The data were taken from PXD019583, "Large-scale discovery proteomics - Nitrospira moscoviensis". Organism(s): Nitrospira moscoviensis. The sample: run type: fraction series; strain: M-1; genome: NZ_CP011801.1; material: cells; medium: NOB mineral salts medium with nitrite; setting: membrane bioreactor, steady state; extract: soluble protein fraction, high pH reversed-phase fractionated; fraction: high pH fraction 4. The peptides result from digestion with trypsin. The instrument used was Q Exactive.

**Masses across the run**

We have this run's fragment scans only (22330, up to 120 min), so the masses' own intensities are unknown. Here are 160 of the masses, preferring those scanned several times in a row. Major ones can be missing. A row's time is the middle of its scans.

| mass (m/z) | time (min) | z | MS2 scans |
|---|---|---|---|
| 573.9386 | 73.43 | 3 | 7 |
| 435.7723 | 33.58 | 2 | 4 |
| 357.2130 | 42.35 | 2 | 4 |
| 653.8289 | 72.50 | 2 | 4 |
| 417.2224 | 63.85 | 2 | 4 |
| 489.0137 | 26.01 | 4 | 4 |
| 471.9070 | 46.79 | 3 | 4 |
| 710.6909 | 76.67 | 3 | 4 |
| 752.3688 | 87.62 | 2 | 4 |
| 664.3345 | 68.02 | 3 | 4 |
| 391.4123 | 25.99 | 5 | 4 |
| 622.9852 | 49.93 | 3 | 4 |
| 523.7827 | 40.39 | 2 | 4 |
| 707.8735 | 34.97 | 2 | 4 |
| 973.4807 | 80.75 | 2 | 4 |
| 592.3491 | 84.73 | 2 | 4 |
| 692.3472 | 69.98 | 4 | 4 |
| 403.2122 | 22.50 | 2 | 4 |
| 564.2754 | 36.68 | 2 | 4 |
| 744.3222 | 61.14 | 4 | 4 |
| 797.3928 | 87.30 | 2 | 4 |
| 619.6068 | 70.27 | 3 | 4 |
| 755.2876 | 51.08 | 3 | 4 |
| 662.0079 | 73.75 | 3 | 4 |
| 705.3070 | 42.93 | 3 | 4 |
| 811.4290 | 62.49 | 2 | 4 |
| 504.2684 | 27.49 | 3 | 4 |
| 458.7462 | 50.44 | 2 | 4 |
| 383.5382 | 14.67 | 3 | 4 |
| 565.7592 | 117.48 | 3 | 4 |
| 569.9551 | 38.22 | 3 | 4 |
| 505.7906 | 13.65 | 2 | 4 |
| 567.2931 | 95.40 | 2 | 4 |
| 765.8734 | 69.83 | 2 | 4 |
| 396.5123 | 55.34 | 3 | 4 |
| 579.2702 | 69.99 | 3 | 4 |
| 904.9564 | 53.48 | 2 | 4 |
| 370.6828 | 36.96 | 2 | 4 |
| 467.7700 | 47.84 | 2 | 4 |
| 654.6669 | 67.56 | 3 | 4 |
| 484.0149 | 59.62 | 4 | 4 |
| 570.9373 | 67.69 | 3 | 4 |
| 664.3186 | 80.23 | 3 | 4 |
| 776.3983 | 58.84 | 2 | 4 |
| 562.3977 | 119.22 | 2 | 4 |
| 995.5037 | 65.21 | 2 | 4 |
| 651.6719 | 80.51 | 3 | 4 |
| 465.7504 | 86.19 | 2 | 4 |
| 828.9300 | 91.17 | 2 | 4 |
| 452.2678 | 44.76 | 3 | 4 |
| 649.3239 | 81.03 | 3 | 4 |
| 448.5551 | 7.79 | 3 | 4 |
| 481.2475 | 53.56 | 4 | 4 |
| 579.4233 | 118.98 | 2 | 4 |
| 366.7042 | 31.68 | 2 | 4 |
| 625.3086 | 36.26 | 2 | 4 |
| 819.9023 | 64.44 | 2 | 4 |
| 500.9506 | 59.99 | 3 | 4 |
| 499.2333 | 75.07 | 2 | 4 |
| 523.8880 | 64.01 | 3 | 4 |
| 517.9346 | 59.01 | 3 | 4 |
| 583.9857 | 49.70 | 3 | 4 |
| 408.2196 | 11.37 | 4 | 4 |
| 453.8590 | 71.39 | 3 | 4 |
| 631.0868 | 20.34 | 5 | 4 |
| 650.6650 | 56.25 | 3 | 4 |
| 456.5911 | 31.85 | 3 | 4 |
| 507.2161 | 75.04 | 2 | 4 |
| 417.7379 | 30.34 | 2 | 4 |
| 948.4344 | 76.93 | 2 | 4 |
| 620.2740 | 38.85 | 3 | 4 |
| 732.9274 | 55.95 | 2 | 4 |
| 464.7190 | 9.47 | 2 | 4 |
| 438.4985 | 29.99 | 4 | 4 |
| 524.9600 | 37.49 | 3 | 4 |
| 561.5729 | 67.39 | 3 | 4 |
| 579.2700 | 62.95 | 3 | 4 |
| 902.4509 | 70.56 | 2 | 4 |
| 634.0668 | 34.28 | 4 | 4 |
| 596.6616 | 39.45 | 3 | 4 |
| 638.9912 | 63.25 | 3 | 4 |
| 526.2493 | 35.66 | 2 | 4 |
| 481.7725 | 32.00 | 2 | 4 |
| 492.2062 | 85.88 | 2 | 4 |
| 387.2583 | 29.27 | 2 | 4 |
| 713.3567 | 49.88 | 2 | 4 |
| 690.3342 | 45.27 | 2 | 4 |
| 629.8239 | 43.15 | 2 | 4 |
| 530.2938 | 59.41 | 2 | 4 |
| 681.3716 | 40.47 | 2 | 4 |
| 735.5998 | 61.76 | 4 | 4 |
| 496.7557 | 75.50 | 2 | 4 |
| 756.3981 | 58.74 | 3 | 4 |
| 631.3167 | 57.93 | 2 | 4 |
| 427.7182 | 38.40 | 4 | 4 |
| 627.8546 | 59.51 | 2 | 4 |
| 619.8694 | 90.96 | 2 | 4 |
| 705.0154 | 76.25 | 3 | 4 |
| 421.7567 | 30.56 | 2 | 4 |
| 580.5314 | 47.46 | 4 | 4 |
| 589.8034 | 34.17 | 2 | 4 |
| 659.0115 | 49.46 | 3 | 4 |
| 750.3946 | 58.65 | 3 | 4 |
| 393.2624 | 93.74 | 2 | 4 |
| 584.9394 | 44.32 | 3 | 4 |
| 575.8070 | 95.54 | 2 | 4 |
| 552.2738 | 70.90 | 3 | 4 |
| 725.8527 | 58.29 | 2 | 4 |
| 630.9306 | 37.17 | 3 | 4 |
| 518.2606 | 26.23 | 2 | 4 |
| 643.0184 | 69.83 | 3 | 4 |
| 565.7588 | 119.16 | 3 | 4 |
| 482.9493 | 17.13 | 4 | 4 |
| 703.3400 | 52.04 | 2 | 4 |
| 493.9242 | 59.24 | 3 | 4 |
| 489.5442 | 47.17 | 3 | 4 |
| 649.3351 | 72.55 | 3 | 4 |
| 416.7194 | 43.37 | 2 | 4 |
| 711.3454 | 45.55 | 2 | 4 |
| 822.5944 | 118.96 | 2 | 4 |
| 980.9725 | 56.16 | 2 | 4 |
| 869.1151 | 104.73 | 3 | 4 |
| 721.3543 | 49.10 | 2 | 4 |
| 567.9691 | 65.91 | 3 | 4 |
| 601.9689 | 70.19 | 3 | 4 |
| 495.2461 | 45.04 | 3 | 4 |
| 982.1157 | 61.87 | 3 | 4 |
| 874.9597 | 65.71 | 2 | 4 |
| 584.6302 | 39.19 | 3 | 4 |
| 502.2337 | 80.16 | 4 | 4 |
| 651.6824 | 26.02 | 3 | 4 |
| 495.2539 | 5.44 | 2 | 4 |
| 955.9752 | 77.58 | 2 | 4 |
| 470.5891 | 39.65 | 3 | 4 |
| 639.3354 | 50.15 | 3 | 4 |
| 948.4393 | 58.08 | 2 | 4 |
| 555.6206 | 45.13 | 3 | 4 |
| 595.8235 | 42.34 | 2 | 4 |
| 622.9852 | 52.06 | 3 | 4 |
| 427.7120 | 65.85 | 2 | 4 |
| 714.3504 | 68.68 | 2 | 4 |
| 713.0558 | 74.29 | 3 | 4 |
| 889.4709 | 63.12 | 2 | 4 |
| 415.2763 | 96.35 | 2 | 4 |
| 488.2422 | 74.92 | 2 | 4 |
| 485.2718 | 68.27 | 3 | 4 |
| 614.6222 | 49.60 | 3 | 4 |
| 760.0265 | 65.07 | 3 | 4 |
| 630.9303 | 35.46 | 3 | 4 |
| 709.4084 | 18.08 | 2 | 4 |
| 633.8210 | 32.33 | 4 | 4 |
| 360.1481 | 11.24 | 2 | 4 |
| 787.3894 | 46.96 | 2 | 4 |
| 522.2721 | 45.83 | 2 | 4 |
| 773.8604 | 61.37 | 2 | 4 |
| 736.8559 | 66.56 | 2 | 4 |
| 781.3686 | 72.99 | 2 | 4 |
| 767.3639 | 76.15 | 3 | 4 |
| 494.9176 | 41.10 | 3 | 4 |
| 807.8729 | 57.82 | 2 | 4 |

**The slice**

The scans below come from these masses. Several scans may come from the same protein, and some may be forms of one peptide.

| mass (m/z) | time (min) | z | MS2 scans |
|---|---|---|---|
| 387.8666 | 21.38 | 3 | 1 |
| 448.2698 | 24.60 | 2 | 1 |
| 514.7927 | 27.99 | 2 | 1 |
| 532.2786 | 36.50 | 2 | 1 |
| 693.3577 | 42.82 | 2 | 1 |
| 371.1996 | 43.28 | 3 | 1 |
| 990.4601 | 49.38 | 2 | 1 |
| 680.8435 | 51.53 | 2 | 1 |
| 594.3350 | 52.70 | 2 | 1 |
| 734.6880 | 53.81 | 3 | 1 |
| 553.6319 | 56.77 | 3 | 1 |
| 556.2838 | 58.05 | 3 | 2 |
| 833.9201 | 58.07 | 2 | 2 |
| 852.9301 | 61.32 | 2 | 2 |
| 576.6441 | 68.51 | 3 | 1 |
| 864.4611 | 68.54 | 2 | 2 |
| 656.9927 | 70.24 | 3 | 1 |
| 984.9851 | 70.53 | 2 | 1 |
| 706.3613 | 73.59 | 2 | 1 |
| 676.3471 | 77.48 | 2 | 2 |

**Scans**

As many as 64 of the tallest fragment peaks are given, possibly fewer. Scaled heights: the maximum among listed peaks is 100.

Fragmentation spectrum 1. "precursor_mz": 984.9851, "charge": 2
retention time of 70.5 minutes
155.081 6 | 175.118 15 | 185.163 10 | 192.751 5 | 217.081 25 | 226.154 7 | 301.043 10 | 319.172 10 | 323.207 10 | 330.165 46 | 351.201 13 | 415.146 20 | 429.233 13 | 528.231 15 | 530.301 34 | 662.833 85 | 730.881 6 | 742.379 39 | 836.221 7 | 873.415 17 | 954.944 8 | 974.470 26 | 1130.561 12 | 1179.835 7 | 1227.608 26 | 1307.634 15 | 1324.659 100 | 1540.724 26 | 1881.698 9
Suggested sequence: TDLVSEPPGVTMPDQLNR
Confidence: high
Assigned peaks: [(175.118, "y1"), (530.301, "y4"), (742.379, "y6"), (873.415, "y7"), (974.470, "y8"), (1130.561, "y10"), (662.833, "y12++"), (1540.724, "y14"), (217.081, "b2"), (330.165, "b3"), (429.233, "b4"), (1324.659, "b13"), (1307.634, "y12-NH3"), (155.081, "internal PG"), (351.201, "internal PPGV")]

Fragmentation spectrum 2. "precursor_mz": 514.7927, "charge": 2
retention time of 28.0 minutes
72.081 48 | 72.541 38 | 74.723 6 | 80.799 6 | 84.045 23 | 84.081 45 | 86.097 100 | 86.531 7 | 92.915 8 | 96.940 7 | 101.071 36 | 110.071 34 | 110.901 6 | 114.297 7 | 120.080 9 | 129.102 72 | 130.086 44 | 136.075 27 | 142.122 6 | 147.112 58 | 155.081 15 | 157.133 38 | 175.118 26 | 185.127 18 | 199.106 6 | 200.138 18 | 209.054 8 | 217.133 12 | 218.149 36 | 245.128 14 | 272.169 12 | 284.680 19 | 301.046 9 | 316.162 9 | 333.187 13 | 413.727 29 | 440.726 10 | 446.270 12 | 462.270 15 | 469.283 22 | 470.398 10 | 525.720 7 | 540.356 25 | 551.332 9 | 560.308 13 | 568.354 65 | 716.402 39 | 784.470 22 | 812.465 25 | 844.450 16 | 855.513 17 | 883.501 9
Suggested sequence: LAQGVNLGTR
Confidence: high
Assigned peaks: [(175.118, "y1"), (333.187, "y3"), (446.270, "y4"), (560.308, "y5"), (716.402, "y7"), (844.450, "y8"), (185.127, "b2"), (316.162, "y3-NH3"), (413.727, "y8-H2O++"), (157.133, "a2"), (72.081, "immonium V"), (84.045, "immonium Q-NH3"), (86.097, "immonium L/I"), (101.071, "immonium Q")]

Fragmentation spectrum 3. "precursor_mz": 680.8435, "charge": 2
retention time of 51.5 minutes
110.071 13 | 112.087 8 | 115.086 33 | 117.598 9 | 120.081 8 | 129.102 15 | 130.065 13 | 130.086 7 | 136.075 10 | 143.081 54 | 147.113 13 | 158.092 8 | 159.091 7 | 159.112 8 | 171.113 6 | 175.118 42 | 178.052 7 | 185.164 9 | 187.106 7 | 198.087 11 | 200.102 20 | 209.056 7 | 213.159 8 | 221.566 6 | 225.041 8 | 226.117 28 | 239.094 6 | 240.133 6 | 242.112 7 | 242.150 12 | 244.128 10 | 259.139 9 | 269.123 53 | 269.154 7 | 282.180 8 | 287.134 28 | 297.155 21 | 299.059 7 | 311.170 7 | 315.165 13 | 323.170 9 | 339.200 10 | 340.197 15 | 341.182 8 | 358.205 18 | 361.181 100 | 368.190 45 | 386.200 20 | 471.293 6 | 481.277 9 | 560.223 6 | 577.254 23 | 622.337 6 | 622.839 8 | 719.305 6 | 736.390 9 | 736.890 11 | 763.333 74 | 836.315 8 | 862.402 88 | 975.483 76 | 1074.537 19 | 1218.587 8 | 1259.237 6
Suggested sequence: AAGSVIVWTDGER
Confidence: high
Assigned peaks: [(175.118, "y1"), (361.181, "y3"), (577.254, "y5"), (763.333, "y6"), (862.402, "y7"), (975.483, "y8"), (143.081, "b2"), (200.102, "b3"), (287.134, "b4"), (386.200, "b5"), (158.092, "y1-NH3"), (560.223, "y5-NH3"), (269.123, "b4-H2O"), (368.190, "b5-H2O"), (481.277, "b6-H2O"), (115.086, "a2"), (259.139, "a4"), (358.205, "a5"), (159.112, "internal SV-CO"), (185.164, "internal VI-CO"), (187.106, "internal SV"), (213.159, "internal VI"), (226.117, "internal GSV-H2O"), (244.128, "internal GSV"), (315.165, "internal AGSV"), (112.087, "immonium R-NH3"), (159.091, "immonium W")]

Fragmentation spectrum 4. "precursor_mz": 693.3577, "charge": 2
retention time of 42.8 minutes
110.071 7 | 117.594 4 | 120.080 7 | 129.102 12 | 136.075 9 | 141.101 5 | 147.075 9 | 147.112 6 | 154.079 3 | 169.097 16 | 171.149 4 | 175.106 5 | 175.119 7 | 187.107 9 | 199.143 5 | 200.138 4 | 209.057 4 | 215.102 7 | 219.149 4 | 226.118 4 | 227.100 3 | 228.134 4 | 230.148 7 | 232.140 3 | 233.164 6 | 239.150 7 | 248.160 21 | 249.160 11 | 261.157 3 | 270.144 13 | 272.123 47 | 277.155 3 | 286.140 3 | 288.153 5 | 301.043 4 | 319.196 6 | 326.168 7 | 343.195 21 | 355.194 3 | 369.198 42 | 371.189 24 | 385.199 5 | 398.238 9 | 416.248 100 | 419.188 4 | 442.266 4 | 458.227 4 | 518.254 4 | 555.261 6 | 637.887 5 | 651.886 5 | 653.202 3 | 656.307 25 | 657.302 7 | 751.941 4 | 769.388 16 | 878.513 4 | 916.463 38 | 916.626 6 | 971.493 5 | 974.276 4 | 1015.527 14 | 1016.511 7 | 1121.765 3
Suggested sequence: VGDVVFITADHGR
Confidence: high
Assigned peaks: [(175.119, "y1"), (232.140, "y2"), (369.198, "y3"), (555.261, "y5"), (656.307, "y6"), (769.388, "y7"), (385.199, "y7++"), (916.463, "y8"), (1015.527, "y9"), (272.123, "b3"), (371.189, "b4"), (129.102, "a2"), (343.195, "a4"), (110.071, "immonium H"), (120.080, "immonium F")]

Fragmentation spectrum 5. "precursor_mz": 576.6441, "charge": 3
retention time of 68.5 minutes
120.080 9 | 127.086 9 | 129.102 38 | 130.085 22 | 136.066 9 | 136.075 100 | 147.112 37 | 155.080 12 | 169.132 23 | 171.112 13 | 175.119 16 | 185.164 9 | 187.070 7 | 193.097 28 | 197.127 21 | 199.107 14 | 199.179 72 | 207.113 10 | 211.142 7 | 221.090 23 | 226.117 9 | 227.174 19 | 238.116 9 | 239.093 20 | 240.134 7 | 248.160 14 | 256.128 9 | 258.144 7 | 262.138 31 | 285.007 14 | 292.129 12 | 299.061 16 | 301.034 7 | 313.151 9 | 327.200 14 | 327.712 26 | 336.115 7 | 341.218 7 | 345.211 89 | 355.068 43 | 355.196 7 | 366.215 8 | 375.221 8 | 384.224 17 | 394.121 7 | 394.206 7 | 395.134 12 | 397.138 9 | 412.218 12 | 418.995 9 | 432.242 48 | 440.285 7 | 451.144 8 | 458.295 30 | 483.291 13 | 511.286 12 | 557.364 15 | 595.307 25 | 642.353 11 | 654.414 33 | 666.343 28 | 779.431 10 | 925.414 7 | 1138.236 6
Suggested sequence: GPTGVVIGYDDPVLPTK
Confidence: high
Assigned peaks: [(147.112, "y1"), (248.160, "y2"), (345.211, "y3"), (458.295, "y4"), (557.364, "y5"), (654.414, "y6"), (327.712, "y6++"), (155.080, "b2"), (256.128, "b3"), (313.151, "b4"), (412.218, "b5"), (511.286, "b6"), (129.102, "y1-H2O"), (130.085, "y1-NH3"), (327.200, "y3-H2O"), (440.285, "y4-H2O"), (238.116, "b3-H2O"), (394.206, "b5-H2O"), (127.086, "a2"), (384.224, "a5"), (483.291, "a6"), (240.134, "internal TGV-H2O"), (258.144, "internal TGV"), (336.115, "internal GYD"), (355.196, "internal PTGV"), (394.121, "internal YDD"), (451.144, "internal GYDD"), (136.075, "immonium Y")]

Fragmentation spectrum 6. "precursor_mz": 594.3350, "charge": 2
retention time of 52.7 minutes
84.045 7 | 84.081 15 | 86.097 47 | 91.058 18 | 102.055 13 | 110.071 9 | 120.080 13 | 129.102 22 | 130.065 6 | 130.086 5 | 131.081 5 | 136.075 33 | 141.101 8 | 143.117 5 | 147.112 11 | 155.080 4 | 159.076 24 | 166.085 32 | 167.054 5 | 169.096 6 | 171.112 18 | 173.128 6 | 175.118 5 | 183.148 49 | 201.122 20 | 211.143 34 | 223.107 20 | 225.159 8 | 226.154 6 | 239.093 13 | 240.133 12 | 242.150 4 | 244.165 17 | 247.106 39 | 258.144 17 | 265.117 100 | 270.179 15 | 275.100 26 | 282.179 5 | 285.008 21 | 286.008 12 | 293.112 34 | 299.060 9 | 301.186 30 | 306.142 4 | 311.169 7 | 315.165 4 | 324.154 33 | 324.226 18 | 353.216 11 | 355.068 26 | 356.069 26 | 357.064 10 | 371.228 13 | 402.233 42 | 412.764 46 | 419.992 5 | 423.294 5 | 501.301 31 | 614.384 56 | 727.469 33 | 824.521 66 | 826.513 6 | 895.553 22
Suggested sequence: EYAPLLVTGPK
Confidence: high
Assigned peaks: [(147.112, "y1"), (244.165, "y2"), (301.186, "y3"), (402.233, "y4"), (501.301, "y5"), (614.384, "y6"), (727.469, "y7"), (824.521, "y8"), (412.764, "y8++"), (895.553, "y9"), (293.112, "b2"), (129.102, "y1-H2O"), (130.086, "y1-NH3"), (226.154, "y2-H2O"), (242.150, "y5-H2O++"), (275.100, "b2-H2O"), (102.055, "a1"), (265.117, "a2"), (131.081, "internal TG-CO"), (141.101, "internal AP-CO"), (155.080, "internal GP"), (159.076, "internal TG"), (169.096, "internal AP"), (173.128, "internal VT-CO"), (183.148, "internal PL-CO"), (201.122, "internal VT"), (211.143, "internal PL"), (240.133, "internal VTG-H2O"), (258.144, "internal VTG"), (282.179, "internal APL"), (324.226, "internal PLL"), (371.228, "internal LVTG"), (423.294, "internal PLLV"), (84.045, "immonium E-H2O"), (84.081, "immonium K-NH3"), (86.097, "immonium L/I"), (136.075, "immonium Y")]

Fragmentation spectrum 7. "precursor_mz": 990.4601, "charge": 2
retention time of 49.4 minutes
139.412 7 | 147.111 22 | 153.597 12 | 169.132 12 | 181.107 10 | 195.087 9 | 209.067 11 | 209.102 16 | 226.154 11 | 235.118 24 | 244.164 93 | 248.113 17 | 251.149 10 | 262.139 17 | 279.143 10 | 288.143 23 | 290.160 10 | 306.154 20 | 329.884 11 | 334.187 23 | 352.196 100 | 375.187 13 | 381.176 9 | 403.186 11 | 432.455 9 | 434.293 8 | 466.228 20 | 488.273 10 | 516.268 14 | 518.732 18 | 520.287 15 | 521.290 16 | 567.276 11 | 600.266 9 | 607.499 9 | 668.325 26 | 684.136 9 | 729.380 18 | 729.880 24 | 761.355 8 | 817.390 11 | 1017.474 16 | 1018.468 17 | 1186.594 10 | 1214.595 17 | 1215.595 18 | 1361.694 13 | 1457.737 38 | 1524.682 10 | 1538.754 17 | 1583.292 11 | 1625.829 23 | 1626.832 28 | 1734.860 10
Suggested sequence: HAGHIQDYNYITTGFDK
Confidence: high
Assigned peaks: [(147.111, "y1"), (262.139, "y2"), (466.228, "y4"), (567.276, "y5"), (668.325, "y6"), (209.102, "b2"), (403.186, "b4"), (516.268, "b5"), (518.732, "b9++"), (600.266, "b10++"), (248.113, "b3-H2O"), (1018.468, "b9-H2O"), (181.107, "a2"), (375.187, "a4"), (488.273, "a5")]

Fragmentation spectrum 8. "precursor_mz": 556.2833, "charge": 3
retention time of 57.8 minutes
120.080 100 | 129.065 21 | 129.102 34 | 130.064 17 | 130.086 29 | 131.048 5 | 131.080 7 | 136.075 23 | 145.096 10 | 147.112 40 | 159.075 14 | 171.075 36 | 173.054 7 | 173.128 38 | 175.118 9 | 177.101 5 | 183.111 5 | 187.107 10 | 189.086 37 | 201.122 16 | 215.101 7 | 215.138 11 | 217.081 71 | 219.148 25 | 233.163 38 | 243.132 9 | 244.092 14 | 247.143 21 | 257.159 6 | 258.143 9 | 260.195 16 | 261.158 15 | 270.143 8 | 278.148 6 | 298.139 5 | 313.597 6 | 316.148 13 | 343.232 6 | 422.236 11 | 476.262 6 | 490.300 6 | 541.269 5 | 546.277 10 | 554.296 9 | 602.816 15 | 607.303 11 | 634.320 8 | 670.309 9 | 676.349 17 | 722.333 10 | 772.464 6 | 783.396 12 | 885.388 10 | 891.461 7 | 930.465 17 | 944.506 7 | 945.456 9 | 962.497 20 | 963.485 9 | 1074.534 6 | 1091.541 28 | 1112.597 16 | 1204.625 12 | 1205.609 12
Suggested sequence: TDVFLEATRPDFQK
Confidence: high
Assigned peaks: [(147.112, "y1"), (422.236, "y3"), (634.320, "y5"), (891.461, "y7"), (962.497, "y8"), (1091.541, "y9"), (546.277, "y9++"), (1204.625, "y10"), (602.816, "y10++"), (676.349, "y11++"), (783.396, "y13++"), (217.081, "b2"), (316.148, "b3"), (129.102, "y1-H2O"), (130.086, "y1-NH3"), (257.159, "y2-H2O"), (258.143, "y2-NH3"), (298.139, "b3-H2O"), (189.086, "a2"), (187.107, "internal DV-CO"), (215.101, "internal DV"), (215.138, "internal LE-CO"), (219.148, "internal VF-CO"), (233.163, "internal FL-CO"), (243.132, "internal LE"), (247.143, "internal VF"), (261.158, "internal FL"), (120.080, "immonium F")]

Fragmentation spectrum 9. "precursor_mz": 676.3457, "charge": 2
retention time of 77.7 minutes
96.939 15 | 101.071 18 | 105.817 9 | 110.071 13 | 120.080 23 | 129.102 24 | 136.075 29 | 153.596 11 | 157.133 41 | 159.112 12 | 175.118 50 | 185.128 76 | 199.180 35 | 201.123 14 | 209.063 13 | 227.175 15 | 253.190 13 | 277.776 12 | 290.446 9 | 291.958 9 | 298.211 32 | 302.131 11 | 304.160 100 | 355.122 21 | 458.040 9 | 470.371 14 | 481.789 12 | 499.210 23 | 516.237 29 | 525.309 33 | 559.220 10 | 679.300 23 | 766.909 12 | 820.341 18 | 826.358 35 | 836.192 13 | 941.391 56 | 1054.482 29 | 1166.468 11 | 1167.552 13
Suggested sequence: IAIIDFYPDER
Confidence: high
Assigned peaks: [(175.118, "y1"), (304.160, "y2"), (516.237, "y4"), (679.300, "y5"), (826.358, "y6"), (941.391, "y7"), (1054.482, "y8"), (1167.552, "y9"), (185.128, "b2"), (298.211, "b3"), (499.210, "y4-NH3"), (157.133, "a2"), (199.180, "internal II-CO"), (227.175, "internal II"), (120.080, "immonium F"), (136.075, "immonium Y")]

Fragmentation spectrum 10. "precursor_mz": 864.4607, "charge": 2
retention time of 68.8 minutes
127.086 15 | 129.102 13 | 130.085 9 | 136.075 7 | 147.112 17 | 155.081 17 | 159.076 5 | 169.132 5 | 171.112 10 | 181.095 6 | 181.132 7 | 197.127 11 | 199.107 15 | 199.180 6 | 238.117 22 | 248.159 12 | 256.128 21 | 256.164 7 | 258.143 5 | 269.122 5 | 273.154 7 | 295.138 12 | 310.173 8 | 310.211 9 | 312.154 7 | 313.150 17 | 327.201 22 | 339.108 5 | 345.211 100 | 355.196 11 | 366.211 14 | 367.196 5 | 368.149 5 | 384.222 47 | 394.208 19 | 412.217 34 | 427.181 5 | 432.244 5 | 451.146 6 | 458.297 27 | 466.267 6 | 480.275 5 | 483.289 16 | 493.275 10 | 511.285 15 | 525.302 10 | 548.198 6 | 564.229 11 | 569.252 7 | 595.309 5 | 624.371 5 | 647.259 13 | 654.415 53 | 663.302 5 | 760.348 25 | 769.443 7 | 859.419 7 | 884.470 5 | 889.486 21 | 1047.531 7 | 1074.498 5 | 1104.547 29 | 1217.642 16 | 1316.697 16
The same neutral mass as scan 5, in a different charge state and at about the same time. The peaks in common include scan 5's b4, b5, b6, y1, y2, y3, y4 and y6.
Suggested sequence: GPTGVVIGYDDPVLPTK
Confidence: high
Assigned peaks: [(147.112, "y1"), (248.159, "y2"), (345.211, "y3"), (458.297, "y4"), (654.415, "y6"), (769.443, "y7"), (884.470, "y8"), (1047.531, "y9"), (1104.547, "y10"), (1217.642, "y11"), (1316.697, "y12"), (155.081, "b2"), (256.128, "b3"), (313.150, "b4"), (412.217, "b5"), (511.285, "b6"), (624.371, "b7"), (1074.498, "b11"), (129.102, "y1-H2O"), (130.085, "y1-NH3"), (327.201, "y3-H2O"), (238.117, "b3-H2O"), (295.138, "b4-H2O"), (394.208, "b5-H2O"), (493.275, "b6-H2O"), (127.086, "a2"), (384.222, "a5"), (483.289, "a6"), (159.076, "internal TG"), (169.132, "internal PV-CO"), (171.112, "internal IG"), (181.095, "internal PT-H2O"), (197.127, "internal PV"), (199.107, "internal PT"), (256.164, "internal GVV"), (258.143, "internal TGV"), (310.211, "internal PVL"), (312.154, "internal DPV"), (355.196, "internal PTGV"), (427.181, "internal DDPV"), (451.146, "internal GYDD"), (136.075, "immonium Y")]

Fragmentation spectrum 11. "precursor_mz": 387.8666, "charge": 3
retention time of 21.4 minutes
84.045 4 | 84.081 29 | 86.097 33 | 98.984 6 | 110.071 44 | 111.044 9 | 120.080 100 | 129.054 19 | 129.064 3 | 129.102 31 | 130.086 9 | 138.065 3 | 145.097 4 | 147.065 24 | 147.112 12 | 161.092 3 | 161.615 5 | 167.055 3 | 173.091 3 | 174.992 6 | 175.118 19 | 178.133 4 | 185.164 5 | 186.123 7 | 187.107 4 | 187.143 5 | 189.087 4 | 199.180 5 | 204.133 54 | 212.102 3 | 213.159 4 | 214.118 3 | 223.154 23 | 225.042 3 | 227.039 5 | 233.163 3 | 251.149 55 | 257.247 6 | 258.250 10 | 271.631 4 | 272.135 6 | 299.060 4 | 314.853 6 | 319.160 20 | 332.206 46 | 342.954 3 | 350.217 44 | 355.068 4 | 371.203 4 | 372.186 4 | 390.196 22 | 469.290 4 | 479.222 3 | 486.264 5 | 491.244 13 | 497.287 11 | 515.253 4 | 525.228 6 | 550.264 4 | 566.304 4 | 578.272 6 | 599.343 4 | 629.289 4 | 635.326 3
Suggested sequence: HLVFSSTADGK
Confidence: high
Assigned peaks: [(147.112, "y1"), (204.133, "y2"), (319.160, "y3"), (390.196, "y4"), (491.244, "y5"), (578.272, "y6"), (251.149, "b2"), (350.217, "b3"), (497.287, "b4"), (129.102, "y1-H2O"), (130.086, "y1-NH3"), (186.123, "y2-H2O"), (187.107, "y2-NH3"), (372.186, "y4-H2O"), (332.206, "b3-H2O"), (566.304, "b5-H2O"), (223.154, "a2"), (469.290, "a4"), (145.097, "internal TA-CO"), (161.092, "internal ST-CO"), (173.091, "internal TA"), (185.164, "internal LV-CO"), (189.087, "internal ST"), (213.159, "internal LV"), (84.081, "immonium K-NH3"), (86.097, "immonium L/I"), (110.071, "immonium H"), (120.080, "immonium F")]

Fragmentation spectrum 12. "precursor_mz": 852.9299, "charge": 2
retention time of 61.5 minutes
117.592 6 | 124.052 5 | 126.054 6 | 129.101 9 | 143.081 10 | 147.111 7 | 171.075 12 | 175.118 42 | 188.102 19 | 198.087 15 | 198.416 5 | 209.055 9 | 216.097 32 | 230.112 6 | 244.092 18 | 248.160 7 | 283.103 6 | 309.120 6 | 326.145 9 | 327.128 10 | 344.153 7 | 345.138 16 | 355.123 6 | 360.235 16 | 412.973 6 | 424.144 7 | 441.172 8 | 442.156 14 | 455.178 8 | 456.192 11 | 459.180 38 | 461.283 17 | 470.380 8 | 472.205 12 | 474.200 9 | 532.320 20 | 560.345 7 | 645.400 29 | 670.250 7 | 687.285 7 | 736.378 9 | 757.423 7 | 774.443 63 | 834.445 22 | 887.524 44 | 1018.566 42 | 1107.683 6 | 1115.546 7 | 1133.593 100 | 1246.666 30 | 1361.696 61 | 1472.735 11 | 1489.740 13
Suggested sequence: NTQDIDMIELATGKR
Confidence: high
Assigned peaks: [(175.118, "y1"), (360.235, "y3"), (461.283, "y4"), (532.320, "y5"), (645.400, "y6"), (774.443, "y7"), (887.524, "y8"), (1018.566, "y9"), (1133.593, "y10"), (1246.666, "y11"), (1361.696, "y12"), (1489.740, "y13"), (216.097, "b2"), (344.153, "b3"), (459.180, "b4"), (687.285, "b6"), (757.423, "y7-NH3"), (1472.735, "y13-NH3"), (736.378, "y13-H2O++"), (198.087, "b2-H2O"), (326.145, "b3-H2O"), (327.128, "b3-NH3"), (441.172, "b4-H2O"), (442.156, "b4-NH3"), (188.102, "a2"), (230.112, "internal TQ"), (244.092, "internal QD"), (345.138, "internal TQD"), (472.205, "internal QDID")]

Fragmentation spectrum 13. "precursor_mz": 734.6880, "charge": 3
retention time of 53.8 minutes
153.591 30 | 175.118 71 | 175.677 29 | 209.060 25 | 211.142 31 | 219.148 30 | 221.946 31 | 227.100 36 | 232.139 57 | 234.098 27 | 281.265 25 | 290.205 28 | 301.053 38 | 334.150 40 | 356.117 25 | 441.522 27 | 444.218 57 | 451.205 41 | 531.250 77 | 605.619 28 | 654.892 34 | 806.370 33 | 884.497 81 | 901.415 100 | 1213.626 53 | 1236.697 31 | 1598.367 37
Suggested sequence: RVQLTTGAGVDDSPSWSPDGR selected as M+1
Confidence: fairly high
Assigned peaks: [(175.118, "y1"), (232.139, "y2"), (444.218, "y4"), (531.250, "y5"), (901.415, "y8"), (451.205, "y8++"), (884.497, "b9"), (1213.626, "b12")]

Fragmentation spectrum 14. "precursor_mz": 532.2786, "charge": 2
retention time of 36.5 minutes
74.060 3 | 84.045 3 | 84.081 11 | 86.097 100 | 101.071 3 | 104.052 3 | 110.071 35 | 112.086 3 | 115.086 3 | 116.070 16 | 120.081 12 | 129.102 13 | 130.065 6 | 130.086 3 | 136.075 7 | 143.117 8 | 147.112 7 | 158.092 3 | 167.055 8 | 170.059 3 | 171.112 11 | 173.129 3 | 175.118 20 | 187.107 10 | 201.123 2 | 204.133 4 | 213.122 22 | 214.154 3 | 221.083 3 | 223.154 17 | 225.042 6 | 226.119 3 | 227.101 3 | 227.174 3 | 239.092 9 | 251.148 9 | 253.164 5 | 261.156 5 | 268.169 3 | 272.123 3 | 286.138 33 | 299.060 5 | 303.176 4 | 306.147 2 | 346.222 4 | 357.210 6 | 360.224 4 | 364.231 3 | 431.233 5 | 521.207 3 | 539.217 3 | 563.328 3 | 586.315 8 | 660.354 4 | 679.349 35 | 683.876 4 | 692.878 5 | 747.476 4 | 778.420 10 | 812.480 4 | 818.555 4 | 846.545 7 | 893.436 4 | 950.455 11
Suggested sequence: LGDVFTQQR
Confidence: high
Assigned peaks: [(175.118, "y1"), (303.176, "y2"), (431.233, "y3"), (679.349, "y5"), (778.420, "y6"), (893.436, "y7"), (950.455, "y8"), (171.112, "b2"), (286.138, "b3"), (158.092, "y1-NH3"), (143.117, "a2"), (272.123, "internal GDV"), (74.060, "immonium T"), (84.045, "immonium Q-NH3"), (86.097, "immonium L/I"), (101.071, "immonium Q"), (112.086, "immonium R-NH3"), (120.081, "immonium F")]
Probably mixed in: HILLPEVGGK, 2+, precursor 531.82. Ions: y1 147.112, y2 204.133, b2 251.148, y3 261.156, y4 360.224, b3 364.231, y6 586.315, y8 812.480

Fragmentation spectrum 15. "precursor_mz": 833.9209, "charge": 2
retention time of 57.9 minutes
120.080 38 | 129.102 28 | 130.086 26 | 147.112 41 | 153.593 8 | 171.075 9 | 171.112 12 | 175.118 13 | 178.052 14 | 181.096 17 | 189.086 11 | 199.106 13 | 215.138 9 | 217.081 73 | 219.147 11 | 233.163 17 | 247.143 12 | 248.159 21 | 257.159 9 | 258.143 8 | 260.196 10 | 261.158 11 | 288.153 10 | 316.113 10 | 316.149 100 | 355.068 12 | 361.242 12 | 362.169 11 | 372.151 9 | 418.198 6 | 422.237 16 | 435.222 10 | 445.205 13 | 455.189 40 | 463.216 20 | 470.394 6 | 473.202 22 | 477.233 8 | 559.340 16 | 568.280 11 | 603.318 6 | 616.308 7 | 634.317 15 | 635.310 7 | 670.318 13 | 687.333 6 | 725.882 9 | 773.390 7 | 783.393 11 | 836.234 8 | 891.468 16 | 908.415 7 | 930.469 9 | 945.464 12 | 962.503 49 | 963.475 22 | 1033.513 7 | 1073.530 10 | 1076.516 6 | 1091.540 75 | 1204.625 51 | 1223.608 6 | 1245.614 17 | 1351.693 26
The same neutral mass as scan 8, at another charge and at about the same time. Recurring here: that scan's y1, y3, y5, y7, y8, y9, y10 and y13++.
Suggested sequence: TDVFLEATRPDFQK
Confidence: high
Assigned peaks: [(147.112, "y1"), (422.237, "y3"), (634.317, "y5"), (891.468, "y7"), (962.503, "y8"), (1091.540, "y9"), (1204.625, "y10"), (1351.693, "y11"), (725.882, "y12++"), (783.393, "y13++"), (217.081, "b2"), (316.149, "b3"), (463.216, "b4"), (1245.614, "b11"), (129.102, "y1-H2O"), (130.086, "y1-NH3"), (257.159, "y2-H2O"), (258.143, "y2-NH3"), (616.308, "y5-H2O"), (773.390, "y6-NH3"), (1073.530, "y9-H2O"), (445.205, "b4-H2O"), (687.333, "b6-H2O"), (189.086, "a2"), (288.153, "a3"), (435.222, "a4"), (219.147, "internal VF-CO"), (233.163, "internal FL-CO"), (247.143, "internal VF"), (261.158, "internal FL"), (362.169, "internal DVF"), (120.080, "immonium F")]

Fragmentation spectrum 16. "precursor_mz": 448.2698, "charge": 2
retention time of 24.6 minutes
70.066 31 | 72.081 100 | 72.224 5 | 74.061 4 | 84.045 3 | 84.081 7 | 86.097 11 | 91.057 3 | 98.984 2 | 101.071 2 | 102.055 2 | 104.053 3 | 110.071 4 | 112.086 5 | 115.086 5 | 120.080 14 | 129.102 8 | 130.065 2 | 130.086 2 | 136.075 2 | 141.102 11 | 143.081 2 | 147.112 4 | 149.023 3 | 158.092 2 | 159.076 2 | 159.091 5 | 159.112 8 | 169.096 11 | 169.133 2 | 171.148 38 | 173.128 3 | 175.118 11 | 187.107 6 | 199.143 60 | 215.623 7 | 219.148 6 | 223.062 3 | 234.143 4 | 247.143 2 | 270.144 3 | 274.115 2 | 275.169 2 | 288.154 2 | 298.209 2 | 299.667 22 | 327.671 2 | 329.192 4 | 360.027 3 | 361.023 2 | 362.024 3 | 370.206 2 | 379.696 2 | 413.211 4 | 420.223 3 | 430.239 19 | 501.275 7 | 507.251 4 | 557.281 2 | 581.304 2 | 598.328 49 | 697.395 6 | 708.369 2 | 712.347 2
Suggested sequence: VVVPAPTGR
Confidence: high
Assigned peaks: [(175.118, "y1"), (430.239, "y4"), (215.623, "y4++"), (501.275, "y5"), (598.328, "y6"), (299.667, "y6++"), (697.395, "y7"), (199.143, "b2"), (298.209, "b3"), (158.092, "y1-NH3"), (413.211, "y4-NH3"), (581.304, "y6-NH3"), (171.148, "a2"), (141.102, "internal PA-CO"), (159.076, "internal TG"), (169.096, "internal PA"), (270.144, "internal APT"), (70.066, "immonium P"), (72.081, "immonium V"), (74.061, "immonium T"), (112.086, "immonium R-NH3")]

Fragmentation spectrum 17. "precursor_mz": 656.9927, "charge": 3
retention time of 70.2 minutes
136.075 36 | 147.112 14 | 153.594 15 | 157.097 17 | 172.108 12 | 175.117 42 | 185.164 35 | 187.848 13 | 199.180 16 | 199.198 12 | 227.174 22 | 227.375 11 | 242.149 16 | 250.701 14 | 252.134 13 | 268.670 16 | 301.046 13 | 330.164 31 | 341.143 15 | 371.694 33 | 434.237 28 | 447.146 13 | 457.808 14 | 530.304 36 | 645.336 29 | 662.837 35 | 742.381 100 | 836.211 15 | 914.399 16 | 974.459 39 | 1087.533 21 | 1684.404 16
The same neutral mass as scan 1, in a different charge state and at about the same time. The peaks in common include that scan's b3, y1, y4, y6, y8 and y12++.
Suggested sequence: TDLVSEPPGVTMPDQLNR
Confidence: fairly high
Assigned peaks: [(175.117, "y1"), (530.304, "y4"), (645.336, "y5"), (742.381, "y6"), (371.694, "y6++"), (974.459, "y8"), (662.837, "y12++"), (330.164, "b3"), (157.097, "internal GV"), (242.149, "internal QL"), (252.134, "internal PPG"), (341.143, "internal PDQ")]

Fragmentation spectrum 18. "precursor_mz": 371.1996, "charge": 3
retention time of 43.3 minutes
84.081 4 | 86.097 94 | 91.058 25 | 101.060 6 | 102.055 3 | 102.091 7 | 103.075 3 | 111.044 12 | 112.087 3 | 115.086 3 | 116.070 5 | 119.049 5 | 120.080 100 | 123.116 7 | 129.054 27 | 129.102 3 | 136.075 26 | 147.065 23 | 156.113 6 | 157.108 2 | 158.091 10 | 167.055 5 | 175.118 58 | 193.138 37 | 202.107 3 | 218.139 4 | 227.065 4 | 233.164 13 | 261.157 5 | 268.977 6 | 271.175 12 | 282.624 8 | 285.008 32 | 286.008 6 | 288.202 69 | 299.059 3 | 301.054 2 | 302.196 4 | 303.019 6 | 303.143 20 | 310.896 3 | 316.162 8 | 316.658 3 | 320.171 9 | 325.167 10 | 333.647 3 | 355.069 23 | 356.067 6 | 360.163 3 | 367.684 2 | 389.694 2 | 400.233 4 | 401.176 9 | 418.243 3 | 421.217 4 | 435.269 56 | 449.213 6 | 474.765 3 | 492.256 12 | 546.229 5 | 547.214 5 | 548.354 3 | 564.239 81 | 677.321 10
Suggested sequence: YREDLFLR
Confidence: high
Assigned peaks: [(175.118, "y1"), (288.202, "y2"), (435.269, "y3"), (218.139, "y3++"), (548.354, "y4"), (474.765, "y7++"), (320.171, "b2"), (449.213, "b3"), (564.239, "b4"), (282.624, "b4++"), (677.321, "b5"), (157.108, "y1-H2O"), (158.091, "y1-NH3"), (271.175, "y2-NH3"), (418.243, "y3-NH3"), (303.143, "b2-NH3"), (546.229, "b4-H2O"), (547.214, "b4-NH3"), (421.217, "a3"), (233.164, "internal LF-CO"), (261.157, "internal LF"), (401.176, "internal RED"), (86.097, "immonium L/I"), (102.055, "immonium E"), (112.087, "immonium R-NH3"), (120.080, "immonium F"), (136.075, "immonium Y")]

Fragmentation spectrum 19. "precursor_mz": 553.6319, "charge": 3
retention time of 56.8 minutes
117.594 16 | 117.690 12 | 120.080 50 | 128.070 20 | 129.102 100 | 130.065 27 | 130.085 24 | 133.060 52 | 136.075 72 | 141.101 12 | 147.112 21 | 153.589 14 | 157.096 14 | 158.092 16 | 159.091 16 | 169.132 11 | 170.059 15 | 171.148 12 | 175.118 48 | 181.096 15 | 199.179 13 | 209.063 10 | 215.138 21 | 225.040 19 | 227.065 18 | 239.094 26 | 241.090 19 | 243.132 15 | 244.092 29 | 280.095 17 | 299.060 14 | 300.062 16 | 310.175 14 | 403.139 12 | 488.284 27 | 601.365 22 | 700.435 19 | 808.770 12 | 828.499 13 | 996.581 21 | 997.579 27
Suggested sequence: DQYQKPAQVIEALR
Confidence: high
Assigned peaks: [(175.118, "y1"), (488.284, "y4"), (601.365, "y5"), (700.435, "y6"), (828.499, "y7"), (996.581, "y9"), (244.092, "b2"), (158.092, "y1-NH3"), (227.065, "b2-NH3"), (136.075, "immonium Y")]

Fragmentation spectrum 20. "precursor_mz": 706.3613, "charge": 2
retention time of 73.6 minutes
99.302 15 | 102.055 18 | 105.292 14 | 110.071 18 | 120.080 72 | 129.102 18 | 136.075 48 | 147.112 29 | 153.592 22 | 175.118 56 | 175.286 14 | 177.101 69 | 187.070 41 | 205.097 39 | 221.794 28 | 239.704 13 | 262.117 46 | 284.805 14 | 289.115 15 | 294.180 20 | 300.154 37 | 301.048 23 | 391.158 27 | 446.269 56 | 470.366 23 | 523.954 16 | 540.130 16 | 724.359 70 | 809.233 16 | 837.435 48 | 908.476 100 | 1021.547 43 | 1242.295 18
Suggested sequence: GFGELAIYDTAVR
Confidence: high
Assigned peaks: [(175.118, "y1"), (446.269, "y4"), (724.359, "y6"), (837.435, "y7"), (908.476, "y8"), (1021.547, "y9"), (205.097, "b2"), (262.117, "b3"), (391.158, "b4"), (177.101, "a2"), (187.070, "internal GE"), (300.154, "internal GEL"), (102.055, "immonium E"), (120.080, "immonium F"), (136.075, "immonium Y")]

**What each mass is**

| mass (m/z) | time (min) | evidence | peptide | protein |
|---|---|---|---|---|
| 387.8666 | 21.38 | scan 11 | HLVFSSTADGK | tolB |
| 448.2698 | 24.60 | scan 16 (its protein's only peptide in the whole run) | VVVPAPTGR | Uncharacterized protein (A0A0K2GHD6) (rests on one peptide) |
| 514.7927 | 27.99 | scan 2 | LAQGVNLGTR | Phosphopentomutase (A0A0K2GD63) |
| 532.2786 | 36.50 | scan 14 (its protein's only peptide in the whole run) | LGDVFTQQR | Nucleotidyltransferase (A0A0K2GFS5) (rests on one peptide) |
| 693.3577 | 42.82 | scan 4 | VGDVVFITADHGR | Phosphopentomutase (A0A0K2GD63) |
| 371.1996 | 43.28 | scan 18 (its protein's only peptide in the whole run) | YREDLFLR | DUF86 domain-containing protein (A0A0K2GEW4) (rests on one peptide) |
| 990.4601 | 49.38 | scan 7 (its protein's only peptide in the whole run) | HAGHIQDYNYITTGFDK | DUF5069 domain-containing protein (A0A0K2GGM7) (rests on one peptide) |
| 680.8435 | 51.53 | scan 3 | AAGSVIVWTDGER | Phosphopentomutase (A0A0K2GD63) |
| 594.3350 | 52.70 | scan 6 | EYAPLLVTGPK | Phosphopentomutase (A0A0K2GD63) |
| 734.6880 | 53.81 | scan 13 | RVQLTTGAGVDDSPSWSPDGR selected as M+1 | tolB |
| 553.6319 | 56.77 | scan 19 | DQYQKPAQVIEALR | smtA |
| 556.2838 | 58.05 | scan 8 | TDVFLEATRPDFQK | tolB |
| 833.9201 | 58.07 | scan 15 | TDVFLEATRPDFQK | tolB |
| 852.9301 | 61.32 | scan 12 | NTQDIDMIELATGKR | tolB |
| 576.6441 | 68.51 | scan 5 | GPTGVVIGYDDPVLPTK | rplJL |
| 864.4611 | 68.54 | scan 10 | GPTGVVIGYDDPVLPTK | rplJL |
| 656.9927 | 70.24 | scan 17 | TDLVSEPPGVTMPDQLNR | Phosphopentomutase (A0A0K2GD63) |
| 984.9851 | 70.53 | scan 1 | TDLVSEPPGVTMPDQLNR | Phosphopentomutase (A0A0K2GD63) |
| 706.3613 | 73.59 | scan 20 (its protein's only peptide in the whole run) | GFGELAIYDTAVR | Uncharacterized protein (A0A0K2GEQ7) (rests on one peptide) |
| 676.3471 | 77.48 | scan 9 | IAIIDFYPDER | smtA |

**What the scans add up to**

- Scans 1, 2, 3, 4, 6 and 17: 5 peptides of Phosphopentomutase (NITMOv2_2483, A0A0K2GD63). These scans cover residues 143-155, 209-226, 308-320 and 332-352 of its 384 residues.
- Scans 8, 11, 12, 13 and 15: 4 peptides of Protein TolB (tolB, A0A0K2GGW8). These scans cover residues 26-39, 232-246 and 379-410 of its 442 residues.
- Scans 9 and 19: 2 peptides of SAM-dependent methyltransferase (smtA, A0A0K2GG42). These scans cover residues 47-60 and 166-176 of its 223 residues.